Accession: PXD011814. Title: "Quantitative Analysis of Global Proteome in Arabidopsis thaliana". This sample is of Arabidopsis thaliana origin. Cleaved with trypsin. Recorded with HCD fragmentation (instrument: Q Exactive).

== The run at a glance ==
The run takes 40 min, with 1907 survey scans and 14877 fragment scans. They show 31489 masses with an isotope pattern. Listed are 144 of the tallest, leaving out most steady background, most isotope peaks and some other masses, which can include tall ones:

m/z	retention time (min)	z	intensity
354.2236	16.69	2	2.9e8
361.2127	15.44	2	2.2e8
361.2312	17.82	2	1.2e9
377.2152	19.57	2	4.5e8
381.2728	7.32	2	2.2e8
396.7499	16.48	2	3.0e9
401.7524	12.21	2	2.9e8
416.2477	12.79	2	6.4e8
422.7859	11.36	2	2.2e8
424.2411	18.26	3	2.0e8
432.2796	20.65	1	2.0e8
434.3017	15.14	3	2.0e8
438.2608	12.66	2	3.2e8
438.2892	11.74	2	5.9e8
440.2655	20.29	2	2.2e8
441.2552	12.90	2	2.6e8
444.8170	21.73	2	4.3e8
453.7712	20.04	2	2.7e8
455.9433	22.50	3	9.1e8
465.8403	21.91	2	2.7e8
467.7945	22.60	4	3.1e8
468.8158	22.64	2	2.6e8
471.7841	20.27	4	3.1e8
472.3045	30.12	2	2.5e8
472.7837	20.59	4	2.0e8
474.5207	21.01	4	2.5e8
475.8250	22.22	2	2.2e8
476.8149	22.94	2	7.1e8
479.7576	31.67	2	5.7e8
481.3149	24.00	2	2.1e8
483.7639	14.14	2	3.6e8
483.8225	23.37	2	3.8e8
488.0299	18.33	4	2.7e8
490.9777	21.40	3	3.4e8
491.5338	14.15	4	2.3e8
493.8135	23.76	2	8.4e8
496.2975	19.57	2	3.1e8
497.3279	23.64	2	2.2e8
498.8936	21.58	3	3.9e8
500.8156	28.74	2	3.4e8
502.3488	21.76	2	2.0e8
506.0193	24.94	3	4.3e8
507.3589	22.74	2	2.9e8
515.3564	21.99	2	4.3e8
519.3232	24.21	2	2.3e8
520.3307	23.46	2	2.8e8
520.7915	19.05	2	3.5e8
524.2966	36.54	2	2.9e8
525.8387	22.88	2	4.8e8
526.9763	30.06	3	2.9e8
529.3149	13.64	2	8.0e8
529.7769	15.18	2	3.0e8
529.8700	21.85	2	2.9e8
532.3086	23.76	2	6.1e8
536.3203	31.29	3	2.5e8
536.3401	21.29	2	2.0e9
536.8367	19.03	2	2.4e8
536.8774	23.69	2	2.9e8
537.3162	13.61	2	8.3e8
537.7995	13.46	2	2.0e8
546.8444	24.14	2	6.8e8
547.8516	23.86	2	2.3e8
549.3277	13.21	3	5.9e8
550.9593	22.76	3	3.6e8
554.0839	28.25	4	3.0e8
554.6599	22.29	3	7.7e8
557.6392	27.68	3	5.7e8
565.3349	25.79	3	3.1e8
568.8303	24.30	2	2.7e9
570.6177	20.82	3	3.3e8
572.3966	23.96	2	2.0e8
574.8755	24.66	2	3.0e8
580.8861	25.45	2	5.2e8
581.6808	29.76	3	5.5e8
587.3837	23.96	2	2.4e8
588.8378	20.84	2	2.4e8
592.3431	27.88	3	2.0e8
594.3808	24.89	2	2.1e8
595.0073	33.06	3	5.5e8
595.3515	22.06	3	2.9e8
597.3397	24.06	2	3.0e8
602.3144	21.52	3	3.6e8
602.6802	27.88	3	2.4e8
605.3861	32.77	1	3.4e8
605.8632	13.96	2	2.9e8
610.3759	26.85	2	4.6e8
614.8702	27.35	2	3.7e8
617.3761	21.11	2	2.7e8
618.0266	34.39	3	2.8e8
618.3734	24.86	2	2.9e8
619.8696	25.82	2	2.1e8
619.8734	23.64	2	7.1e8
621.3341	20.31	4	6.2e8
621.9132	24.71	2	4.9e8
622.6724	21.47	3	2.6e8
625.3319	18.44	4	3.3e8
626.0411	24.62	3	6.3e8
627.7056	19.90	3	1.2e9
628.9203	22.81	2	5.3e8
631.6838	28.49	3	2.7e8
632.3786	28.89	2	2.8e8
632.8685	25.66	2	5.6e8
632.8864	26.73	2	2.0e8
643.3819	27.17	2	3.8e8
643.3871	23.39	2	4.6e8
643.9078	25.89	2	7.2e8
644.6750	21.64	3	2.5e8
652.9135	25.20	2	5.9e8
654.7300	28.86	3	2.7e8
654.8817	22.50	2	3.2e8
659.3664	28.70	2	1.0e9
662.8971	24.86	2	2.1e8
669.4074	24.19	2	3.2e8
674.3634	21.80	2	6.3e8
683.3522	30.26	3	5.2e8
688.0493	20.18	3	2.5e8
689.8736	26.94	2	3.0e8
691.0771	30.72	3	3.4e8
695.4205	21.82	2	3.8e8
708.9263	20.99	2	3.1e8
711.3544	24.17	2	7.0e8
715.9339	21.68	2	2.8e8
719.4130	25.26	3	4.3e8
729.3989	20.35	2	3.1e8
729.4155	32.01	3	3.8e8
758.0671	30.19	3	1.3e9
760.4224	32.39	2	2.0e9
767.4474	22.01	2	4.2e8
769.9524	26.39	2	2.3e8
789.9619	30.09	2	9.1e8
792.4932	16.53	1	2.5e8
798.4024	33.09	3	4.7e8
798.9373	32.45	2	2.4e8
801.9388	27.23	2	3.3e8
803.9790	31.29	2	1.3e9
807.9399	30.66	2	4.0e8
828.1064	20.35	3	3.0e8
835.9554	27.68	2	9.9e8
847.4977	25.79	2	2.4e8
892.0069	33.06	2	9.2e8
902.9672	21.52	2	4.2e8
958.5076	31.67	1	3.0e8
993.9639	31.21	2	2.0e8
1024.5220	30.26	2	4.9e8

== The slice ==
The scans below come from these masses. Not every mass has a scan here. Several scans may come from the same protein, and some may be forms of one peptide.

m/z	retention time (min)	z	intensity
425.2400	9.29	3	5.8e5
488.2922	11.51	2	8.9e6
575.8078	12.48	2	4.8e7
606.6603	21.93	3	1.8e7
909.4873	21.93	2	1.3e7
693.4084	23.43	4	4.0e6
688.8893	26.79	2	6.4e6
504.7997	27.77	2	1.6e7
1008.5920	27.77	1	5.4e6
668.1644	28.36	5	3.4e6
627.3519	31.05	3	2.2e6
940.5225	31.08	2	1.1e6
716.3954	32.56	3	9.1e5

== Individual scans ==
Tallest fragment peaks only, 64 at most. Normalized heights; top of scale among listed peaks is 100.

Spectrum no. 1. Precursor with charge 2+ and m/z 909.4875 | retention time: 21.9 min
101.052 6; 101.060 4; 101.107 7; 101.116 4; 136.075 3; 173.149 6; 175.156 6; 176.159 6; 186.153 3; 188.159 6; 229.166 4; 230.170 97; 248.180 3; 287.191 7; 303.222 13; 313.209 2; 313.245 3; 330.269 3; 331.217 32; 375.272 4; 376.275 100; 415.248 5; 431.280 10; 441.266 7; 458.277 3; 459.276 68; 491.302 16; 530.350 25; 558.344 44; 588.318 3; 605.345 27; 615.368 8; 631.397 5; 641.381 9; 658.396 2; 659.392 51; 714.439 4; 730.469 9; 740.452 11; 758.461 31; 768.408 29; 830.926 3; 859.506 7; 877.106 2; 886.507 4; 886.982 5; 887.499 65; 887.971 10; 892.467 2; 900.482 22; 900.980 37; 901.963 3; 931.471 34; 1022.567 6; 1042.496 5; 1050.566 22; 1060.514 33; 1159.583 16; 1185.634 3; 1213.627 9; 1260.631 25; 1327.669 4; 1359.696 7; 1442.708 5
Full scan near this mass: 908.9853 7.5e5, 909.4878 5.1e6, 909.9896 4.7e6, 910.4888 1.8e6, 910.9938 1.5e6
Top hit: [TMT6plex]-TQVTVEYYNDK[TMT6plex]
Match probability: 0.99
Competing matches: none found
Fragment matches:
Imm-Y 136.075
whole tag 230.170
a1 303.222
b1 331.217
y1 376.275
a2 431.280
b2-H2O 441.266
b2 459.276
y2 491.302
a3 530.350
b3 558.344
y3-NH3 588.318
y3 605.345
a4 631.397
b4-H2O 641.381
b4 659.392
a5 730.469
b5-H2O 740.452
b5 758.461
y4 768.408
a6 859.506
b6 887.499
p-H2O++ 900.482
p-NH3++ 900.980
y5 931.471
a7 1022.567
y6-H2O 1042.496
b7 1050.566
y6 1060.514
y7 1159.583
a8 1185.634
b8 1213.627
y8 1260.631
b9 1327.669
y9 1359.696
b10 1442.708

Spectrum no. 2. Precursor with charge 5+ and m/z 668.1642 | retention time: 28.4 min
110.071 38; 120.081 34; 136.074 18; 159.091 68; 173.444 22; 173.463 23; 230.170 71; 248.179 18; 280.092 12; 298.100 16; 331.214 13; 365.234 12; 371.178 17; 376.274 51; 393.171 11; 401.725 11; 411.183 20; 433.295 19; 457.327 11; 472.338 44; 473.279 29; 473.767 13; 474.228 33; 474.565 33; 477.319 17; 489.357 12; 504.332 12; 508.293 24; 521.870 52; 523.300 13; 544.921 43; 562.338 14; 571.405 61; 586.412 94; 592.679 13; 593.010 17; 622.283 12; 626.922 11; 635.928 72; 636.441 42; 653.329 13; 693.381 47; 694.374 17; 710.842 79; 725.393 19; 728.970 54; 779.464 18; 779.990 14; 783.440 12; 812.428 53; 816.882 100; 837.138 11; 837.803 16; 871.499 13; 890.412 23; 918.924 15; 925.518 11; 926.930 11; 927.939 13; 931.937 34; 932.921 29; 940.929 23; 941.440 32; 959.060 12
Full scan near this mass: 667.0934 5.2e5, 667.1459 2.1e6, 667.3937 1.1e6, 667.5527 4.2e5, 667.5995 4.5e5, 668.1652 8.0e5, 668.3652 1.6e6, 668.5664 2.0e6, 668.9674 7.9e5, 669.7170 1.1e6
Top hit: [TMT6plex]-TAAYGHFGRDDPDFTWEVVK[TMT6plex]PLK[TMT6plex]
Match probability: 0.99
Competing matches: none found
Fragment matches:
Imm-H 110.071
Imm-F 120.081
Imm-Y 136.074
Imm-W 159.091
whole tag 230.170
b1 331.214
y1 376.274
y4++ 472.338
b11+++ 474.228
b11+++ 13C 474.565
y2 489.357
y5++ 521.870
b13+++ 544.921
y6++ 571.405
y3 586.412
y7-H2O++ 626.922
y7++ 635.928
b10++ 653.329
b5 693.381
b11++ 710.842
y8++ 728.970
b6-H2O 812.428
b13++ 816.882
b14++ 890.412
b15-H2O++ 931.937
b15++ 940.929
b15++ 13C 941.440
y12++ 959.060

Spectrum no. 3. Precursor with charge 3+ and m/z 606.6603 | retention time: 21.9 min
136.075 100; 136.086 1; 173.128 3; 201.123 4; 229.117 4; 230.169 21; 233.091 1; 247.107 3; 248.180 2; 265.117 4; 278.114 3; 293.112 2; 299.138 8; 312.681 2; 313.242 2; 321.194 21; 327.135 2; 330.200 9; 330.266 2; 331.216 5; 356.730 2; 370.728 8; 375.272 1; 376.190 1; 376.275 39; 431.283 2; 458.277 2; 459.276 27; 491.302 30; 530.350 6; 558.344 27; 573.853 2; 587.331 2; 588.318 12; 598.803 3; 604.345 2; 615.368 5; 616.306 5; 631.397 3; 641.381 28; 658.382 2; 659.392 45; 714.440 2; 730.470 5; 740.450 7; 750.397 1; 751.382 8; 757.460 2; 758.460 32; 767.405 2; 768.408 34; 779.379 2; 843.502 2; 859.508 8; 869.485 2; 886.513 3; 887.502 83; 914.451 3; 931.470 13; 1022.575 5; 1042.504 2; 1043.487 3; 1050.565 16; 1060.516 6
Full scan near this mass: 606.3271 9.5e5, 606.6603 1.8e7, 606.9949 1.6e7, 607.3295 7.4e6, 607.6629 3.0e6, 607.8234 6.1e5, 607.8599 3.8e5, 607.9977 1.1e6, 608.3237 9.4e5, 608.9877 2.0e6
Same neutral mass as scan 1, in a different charge state and at about the same time. Recurring here: scan 1's b5, b6, b7, y1, y2, y4, y5 and y6.
Top hit: [TMT6plex]-TQVTVEYYNDK[TMT6plex]
Match probability: 0.99
Competing matches: none found
Fragment matches:
Imm-Y 136.075
internal VT-CO 173.128
internal VT 201.123
internal VE 229.117
whole tag 230.169
internal EY-CO 265.117
internal YN 278.114
internal EY 293.112
internal YY-CO 299.138
internal YY 327.135
b1 331.216
y4-NH3++ 376.190
y1 376.275
a2 431.283
b2 459.276
y2 491.302
a3 530.350
b3 558.344
y3-H2O 587.331
y3-NH3 588.318
a4 631.397
b4-H2O 641.381
b4 659.392
a5 730.470
b5-H2O 740.450
y4-H2O 750.397
y4-NH3 751.382
b5 758.460
y4 768.408
a6 859.508
b6-H2O 869.485
b6 887.502
y5-NH3 914.451
y5 931.470
a7 1022.575
y6-H2O 1042.504
y6-NH3 1043.487
b7 1050.565
y6 1060.516

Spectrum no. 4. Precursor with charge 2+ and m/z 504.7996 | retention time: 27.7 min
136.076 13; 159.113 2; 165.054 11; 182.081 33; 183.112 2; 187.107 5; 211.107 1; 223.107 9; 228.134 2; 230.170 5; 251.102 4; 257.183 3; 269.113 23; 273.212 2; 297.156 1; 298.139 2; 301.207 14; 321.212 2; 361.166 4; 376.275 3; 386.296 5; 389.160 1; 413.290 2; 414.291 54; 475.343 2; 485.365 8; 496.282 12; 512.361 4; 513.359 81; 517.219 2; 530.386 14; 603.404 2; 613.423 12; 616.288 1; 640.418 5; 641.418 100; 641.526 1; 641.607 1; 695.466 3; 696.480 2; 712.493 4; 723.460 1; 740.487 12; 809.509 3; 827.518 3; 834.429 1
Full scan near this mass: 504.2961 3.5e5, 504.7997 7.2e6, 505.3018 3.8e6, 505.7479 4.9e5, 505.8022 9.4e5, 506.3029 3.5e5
Top hit: [TMT6plex]-ALVQVSY
Match probability: 0.99
Competing matches: none found
Fragment matches:
Imm-Y 136.076
internal VS-CO 159.113
y1 182.081
internal VS 187.107
internal VQ 228.134
whole tag 230.170
y2-H2O 251.102
y2 269.113
a1 273.212
b1 301.207
a2 386.296
b2 414.291
a3 485.365
p-NH3++ 496.282
b3 513.359
a4 613.423
b4 641.418
a5 712.493
b5-NH3 723.460
b5 740.487
b6-H2O 809.509
b6 827.518

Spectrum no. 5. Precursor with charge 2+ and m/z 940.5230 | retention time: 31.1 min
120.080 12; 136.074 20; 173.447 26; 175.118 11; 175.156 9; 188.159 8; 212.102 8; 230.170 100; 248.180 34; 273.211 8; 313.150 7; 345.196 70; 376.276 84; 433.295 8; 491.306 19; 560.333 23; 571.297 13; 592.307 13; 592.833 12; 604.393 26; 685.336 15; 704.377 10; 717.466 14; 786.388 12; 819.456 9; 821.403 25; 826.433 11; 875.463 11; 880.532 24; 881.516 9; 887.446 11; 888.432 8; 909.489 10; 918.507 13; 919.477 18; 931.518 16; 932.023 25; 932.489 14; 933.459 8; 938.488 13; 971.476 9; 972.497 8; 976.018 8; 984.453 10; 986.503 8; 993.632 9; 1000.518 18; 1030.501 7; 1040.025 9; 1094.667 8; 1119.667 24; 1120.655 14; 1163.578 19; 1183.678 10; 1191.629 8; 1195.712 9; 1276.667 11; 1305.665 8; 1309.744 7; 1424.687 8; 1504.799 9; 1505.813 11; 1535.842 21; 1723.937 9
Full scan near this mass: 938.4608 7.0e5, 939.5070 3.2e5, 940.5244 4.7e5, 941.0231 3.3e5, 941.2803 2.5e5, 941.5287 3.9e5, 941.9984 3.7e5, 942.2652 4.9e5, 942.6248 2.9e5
Top hit: [TMT6plex]-DPENTTLYILDK[TMT6plex]
Match probability: 0.99
Competing matches: none found
Fragment matches:
Imm-Y 136.074
whole tag 230.170
b1 345.196
y1 376.276
y2 491.306
b3 571.297
y3 604.393
b4 685.336
y4 717.466
b5 786.388
y5 880.532
b6 887.446
p-H2O++ 931.518
p-NH3++ 932.023
y6 993.632
b7 1000.518
y7 1094.667
b8 1163.578
y8 1195.712
b9 1276.667
y9 1309.744
b11 1504.799
b11 13C 1505.813
y11 1535.842

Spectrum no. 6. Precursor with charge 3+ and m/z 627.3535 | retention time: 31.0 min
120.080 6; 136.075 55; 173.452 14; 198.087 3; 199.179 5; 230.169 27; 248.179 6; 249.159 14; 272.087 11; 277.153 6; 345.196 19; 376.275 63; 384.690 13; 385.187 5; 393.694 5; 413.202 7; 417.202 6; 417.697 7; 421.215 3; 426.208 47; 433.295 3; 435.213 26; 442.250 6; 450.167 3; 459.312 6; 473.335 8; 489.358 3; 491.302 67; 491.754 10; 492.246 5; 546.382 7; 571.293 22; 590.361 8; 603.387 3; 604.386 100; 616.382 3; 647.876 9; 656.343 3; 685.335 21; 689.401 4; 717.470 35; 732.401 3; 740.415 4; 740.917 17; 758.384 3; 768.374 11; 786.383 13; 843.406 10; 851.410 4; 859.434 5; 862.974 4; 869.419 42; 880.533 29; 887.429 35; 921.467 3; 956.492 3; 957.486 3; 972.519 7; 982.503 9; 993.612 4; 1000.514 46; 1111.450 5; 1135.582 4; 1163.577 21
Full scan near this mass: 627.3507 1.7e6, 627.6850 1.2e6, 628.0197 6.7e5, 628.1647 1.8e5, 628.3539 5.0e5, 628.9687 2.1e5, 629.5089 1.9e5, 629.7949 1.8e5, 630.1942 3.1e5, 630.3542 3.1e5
The same neutral mass as scan 5, at another charge and at about the same time. Shared peaks include that scan's b7, b8, y1, y2, y3, y4, y5 and y6.
Top hit: [TMT6plex]-DPENTTLYILDK[TMT6plex]
Match probability: 0.99
Competing matches: none found
Fragment matches:
Imm-Y 136.075
whole tag 230.169
internal LY-CO 249.159
internal LY 277.153
b1 345.196
y1 376.275
b2 442.250
y2 491.302
b3 571.293
y3 604.386
b4 685.335
y4 717.470
a5 758.384
b5-H2O 768.374
b5 786.383
a6 859.434
b6-H2O 869.419
y5 880.533
b6 887.429
a7 972.519
b7-H2O 982.503
y6 993.612
b7 1000.514
a8 1135.582
b8 1163.577

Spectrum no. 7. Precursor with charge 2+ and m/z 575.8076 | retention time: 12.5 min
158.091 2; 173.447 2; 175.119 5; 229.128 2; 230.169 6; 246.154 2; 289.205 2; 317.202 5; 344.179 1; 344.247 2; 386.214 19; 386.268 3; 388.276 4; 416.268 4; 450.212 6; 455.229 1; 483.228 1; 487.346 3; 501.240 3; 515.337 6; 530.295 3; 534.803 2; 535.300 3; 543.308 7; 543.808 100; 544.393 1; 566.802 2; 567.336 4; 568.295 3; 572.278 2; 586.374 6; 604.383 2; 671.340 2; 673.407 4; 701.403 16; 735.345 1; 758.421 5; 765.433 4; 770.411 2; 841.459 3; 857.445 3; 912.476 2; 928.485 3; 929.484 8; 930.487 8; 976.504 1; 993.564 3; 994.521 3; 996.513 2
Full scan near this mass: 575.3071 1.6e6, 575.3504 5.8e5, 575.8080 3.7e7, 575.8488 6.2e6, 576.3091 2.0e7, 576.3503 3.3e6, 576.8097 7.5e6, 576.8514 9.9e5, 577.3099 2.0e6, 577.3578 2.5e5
Top hit: [TMT6plex]-SVVAN[Deamidated]GM[Oxidation]AR
Match probability: 0.99
Competing matches: none found
Fragment matches:
y1-NH3 158.091
y1 175.119
y2-NH3 229.128
whole tag 230.169
y2 246.154
a1 289.205
b1 317.202
y4-CH4SO 386.214
a2 388.276
b2 416.268
y4 450.212
a3 487.346
y5-CH4SO 501.240
b3 515.337
p-CH4SO++ 543.808
p-H2O++ 566.802
y6-CH4SO 572.278
b4 586.374
y7-CH4SO 671.340
a5 673.407
b5 701.403
y7 735.345
b6 758.421
y8-CH4SO 770.411
b7-CH4SO 841.459
b8 976.504

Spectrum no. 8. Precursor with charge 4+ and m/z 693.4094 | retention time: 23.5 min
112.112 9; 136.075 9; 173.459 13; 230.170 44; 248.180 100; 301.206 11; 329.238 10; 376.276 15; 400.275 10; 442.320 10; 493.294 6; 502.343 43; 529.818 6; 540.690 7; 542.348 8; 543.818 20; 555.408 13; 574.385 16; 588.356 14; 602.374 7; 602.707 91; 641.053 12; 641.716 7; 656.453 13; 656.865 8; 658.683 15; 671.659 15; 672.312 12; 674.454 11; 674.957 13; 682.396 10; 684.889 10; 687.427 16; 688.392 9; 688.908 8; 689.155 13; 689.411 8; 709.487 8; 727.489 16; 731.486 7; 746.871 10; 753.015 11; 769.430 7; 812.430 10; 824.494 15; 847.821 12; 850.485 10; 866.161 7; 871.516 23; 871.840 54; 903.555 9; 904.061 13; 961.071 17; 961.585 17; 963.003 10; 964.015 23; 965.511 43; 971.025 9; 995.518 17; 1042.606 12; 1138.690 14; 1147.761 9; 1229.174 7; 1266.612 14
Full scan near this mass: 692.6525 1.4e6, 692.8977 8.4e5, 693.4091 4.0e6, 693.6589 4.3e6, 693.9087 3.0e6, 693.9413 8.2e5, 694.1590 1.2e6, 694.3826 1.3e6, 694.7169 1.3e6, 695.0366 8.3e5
Top hit: [TMT6plex]-AVSTVYN[Deamidated]GEDK[TMT6plex]PGFLK[TMT6plex]K[TMT6plex]
Match probability: 0.98
Competing matches: none found
Fragment matches:
Imm-Y 136.075
whole tag 230.170
b1 301.206
y1 376.276
b2 400.275
y7+++ 502.343
y8+++ 540.690
y6++ 574.385
b4 588.356
y10+++ 602.707
y11+++ 641.053
b5 687.427
p-H2O++++ 688.908
p-NH3++++ 689.155
p-NH3++++ 13C 689.411
y7++ 753.015
b11++ 812.430
b6 850.485
y10++ 903.555
y10++ 13C 904.061
y11++ 961.071
b14++ 963.003
b7 965.511
y12++ 1042.606
y6 1147.761
b10 1266.612

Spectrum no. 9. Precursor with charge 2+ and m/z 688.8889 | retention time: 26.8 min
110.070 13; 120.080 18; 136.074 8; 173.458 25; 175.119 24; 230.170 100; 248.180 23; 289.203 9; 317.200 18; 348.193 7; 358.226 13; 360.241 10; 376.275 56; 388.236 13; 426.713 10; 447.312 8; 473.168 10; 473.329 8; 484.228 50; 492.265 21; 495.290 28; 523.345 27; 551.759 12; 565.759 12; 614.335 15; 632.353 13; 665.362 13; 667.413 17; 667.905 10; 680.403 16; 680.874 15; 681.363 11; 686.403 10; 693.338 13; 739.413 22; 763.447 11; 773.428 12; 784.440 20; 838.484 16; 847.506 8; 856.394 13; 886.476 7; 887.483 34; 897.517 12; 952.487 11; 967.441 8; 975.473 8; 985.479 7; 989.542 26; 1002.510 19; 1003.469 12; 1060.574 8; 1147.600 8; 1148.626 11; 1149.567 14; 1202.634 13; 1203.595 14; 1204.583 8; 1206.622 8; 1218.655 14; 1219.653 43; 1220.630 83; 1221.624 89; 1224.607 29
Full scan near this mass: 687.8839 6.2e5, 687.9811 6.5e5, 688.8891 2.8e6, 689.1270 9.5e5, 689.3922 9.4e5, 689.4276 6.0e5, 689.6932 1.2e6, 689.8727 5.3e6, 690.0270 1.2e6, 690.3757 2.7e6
Top hit: [TMT6plex]-SAPEVALFSAR
Match probability: 0.80
Competing matches: none found
Fragment matches:
Imm-F 120.080
y1 175.119
whole tag 230.170
a1 289.203
b1 317.200
a2 360.241
b2 388.236
b4 614.335
y7 763.447
b6 784.440
b7 897.517
y9 989.542
y10 1060.574
Apparently also in the isolation window: [TMT6plex]-FDNSYFK[TMT6plex], charge 2, m/z 689.87; its peaks: y1 376.275, b2 492.265, y2 523.345, y3 686.403, b4 693.338, y5 887.483, y6 1002.510, b6 1003.469

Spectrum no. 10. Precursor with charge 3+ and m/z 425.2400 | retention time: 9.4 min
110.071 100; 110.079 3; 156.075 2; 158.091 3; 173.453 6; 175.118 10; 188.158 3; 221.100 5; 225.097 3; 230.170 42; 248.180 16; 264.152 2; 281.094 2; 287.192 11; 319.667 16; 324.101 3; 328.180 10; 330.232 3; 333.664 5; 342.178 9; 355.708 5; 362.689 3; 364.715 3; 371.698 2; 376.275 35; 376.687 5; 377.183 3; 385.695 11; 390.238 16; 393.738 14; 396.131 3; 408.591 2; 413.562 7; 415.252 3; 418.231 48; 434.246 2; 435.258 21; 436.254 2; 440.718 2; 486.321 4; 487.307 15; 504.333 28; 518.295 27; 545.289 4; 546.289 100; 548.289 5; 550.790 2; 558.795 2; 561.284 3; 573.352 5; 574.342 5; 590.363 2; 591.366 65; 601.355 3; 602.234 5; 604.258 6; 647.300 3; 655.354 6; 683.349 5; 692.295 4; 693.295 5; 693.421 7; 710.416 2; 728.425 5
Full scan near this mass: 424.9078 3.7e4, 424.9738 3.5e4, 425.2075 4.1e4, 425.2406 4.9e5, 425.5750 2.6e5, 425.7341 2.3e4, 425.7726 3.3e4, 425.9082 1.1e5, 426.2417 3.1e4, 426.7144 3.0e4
Top hit: [TMT6plex]-GMQHSQK[TMT6plex]
Match probability: 0.99
Competing matches: none found
Fragment matches:
Imm-H 110.071
internal HS 225.097
whole tag 230.170
b1 287.192
b4-NH3++ 333.664
b4++ 342.178
y4-H2O++ 355.708
y4++ 364.715
y1 376.275
b5-H2O++ 376.687
b5-NH3++ 377.183
b5++ 385.695
a2 390.238
b2 418.231
b6-H2O++ 440.718
y2-H2O 486.321
y2-NH3 487.307
y2 504.333
a3 518.295
b3 546.289
y3-H2O 573.352
y3-NH3 574.342
y3 591.366
a4 655.354
b4 683.349
y4-H2O 710.416
y4 728.425

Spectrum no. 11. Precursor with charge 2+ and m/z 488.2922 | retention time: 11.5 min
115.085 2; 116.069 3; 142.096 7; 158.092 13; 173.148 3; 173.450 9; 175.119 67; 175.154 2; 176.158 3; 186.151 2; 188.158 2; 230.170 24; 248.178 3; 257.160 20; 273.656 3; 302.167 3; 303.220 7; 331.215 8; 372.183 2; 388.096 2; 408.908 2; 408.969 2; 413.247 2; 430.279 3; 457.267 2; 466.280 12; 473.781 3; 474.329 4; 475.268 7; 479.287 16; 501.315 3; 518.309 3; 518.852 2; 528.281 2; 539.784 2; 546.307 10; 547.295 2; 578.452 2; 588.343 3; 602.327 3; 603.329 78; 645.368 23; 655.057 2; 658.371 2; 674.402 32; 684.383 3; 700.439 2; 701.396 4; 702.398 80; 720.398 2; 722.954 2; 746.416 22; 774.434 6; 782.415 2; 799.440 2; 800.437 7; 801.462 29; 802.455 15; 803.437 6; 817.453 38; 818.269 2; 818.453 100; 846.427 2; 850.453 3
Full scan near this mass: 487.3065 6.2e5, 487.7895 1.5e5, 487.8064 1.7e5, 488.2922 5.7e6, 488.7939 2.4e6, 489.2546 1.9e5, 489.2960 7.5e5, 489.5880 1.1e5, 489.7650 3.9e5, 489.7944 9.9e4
Top hit: [TMT6plex]-TGSAGVVR
Match probability: 0.99
Competing matches: none found
Fragment matches:
y1-NH3 158.092
y1 175.119
whole tag 230.170
y2-NH3 257.160
a1 303.220
b1 331.215
y4-NH3 413.247
y4 430.279
b3-H2O 457.267
b3 475.268
p-H2O++ 479.287
y5 501.315
a4 518.309
b4 546.307
y6 588.343
b5 603.329
y7 645.368
a6 674.402
b6-H2O 684.383
b6 702.398
b7 801.462

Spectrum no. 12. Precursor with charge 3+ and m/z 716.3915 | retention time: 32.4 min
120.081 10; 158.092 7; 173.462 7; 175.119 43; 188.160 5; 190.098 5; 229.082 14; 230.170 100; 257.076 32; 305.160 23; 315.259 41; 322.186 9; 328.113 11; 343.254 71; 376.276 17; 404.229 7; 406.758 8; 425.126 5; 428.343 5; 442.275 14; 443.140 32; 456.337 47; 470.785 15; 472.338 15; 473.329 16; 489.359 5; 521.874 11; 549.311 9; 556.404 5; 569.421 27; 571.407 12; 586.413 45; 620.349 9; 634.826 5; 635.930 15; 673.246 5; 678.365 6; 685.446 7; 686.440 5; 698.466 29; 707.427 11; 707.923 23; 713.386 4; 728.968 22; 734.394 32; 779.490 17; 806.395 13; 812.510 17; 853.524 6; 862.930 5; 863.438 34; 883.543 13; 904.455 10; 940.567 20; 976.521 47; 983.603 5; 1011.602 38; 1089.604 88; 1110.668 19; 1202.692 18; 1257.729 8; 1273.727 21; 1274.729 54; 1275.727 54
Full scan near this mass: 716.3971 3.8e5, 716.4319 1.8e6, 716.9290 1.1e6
Relative to scan 2, the neutral mass is about 1189.63 Da lighter. Recurring here: that scan's y1, y2, y3, y4++, y5++, y6++, y7++ and y8++.
Top hit: DDPDFTWEVVK[TMT6plex]PLK[TMT6plex]
Match probability: 0.90
Competing matches: none found
Fragment matches:
Imm-F 120.081
whole tag 230.170
b3 328.113
y1 376.276
b4-H2O 425.126
b4 443.140
y4++ 472.338
y2 489.359
y5++ 521.874
y6++ 571.407
y3 586.413
y7++ 635.930
b6-H2O 673.246
y8++ 728.968
y9++ 779.490

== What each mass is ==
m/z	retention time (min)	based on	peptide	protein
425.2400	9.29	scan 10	[TMT6plex]-GMQHSQK[TMT6plex]	ATJ3
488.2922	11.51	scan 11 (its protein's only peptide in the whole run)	[TMT6plex]-TGSAGVVR	PER3 (rests on one peptide)
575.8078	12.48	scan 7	[TMT6plex]-SVVAN[Deamidated]GM[Oxidation]AR	SAM1 (or a close relative)
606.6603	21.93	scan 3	[TMT6plex]-TQVTVEYYNDK[TMT6plex]	SAM1
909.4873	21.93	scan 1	[TMT6plex]-TQVTVEYYNDK[TMT6plex]	SAM1
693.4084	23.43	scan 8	[TMT6plex]-AVSTVYN[Deamidated]GEDK[TMT6plex]PGFLK[TMT6plex]K[TMT6plex]	STR4
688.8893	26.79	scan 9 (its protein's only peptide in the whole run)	[TMT6plex]-SAPEVALFSAR (uncertain)	SBT2.6, if the peptide is right (rests on one peptide)
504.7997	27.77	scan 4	[TMT6plex]-ALVQVSY	SAM1 (or a close relative)
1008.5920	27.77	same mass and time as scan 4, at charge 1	[TMT6plex]-ALVQVSY	SAM1 (or a close relative)
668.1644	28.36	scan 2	[TMT6plex]-TAAYGHFGRDDPDFTWEVVK[TMT6plex]PLK[TMT6plex]	SAM1 (or a close relative)
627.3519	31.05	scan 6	[TMT6plex]-DPENTTLYILDK[TMT6plex]	STR4
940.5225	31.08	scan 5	[TMT6plex]-DPENTTLYILDK[TMT6plex]	STR4
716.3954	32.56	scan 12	DDPDFTWEVVK[TMT6plex]PLK[TMT6plex]	SAM1 (or a close relative)

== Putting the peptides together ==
- Scans 1, 2, 3, 4, 7 and 12: 5 peptides of S-adenosylmethionine synthase 1 (SAM1, P23686). These scans cover residues 170-180, 292-300, 302-308 and 365-387 of its 393 residues. 4 of the peptides could also come from a close relative.
- Scans 5, 6 and 8: 2 peptides of Rhodanese-like domain-containing protein 4, chloroplastic (STR4, Q9M158). These scans cover residues 174-190 and 197-208 of its 466 residues.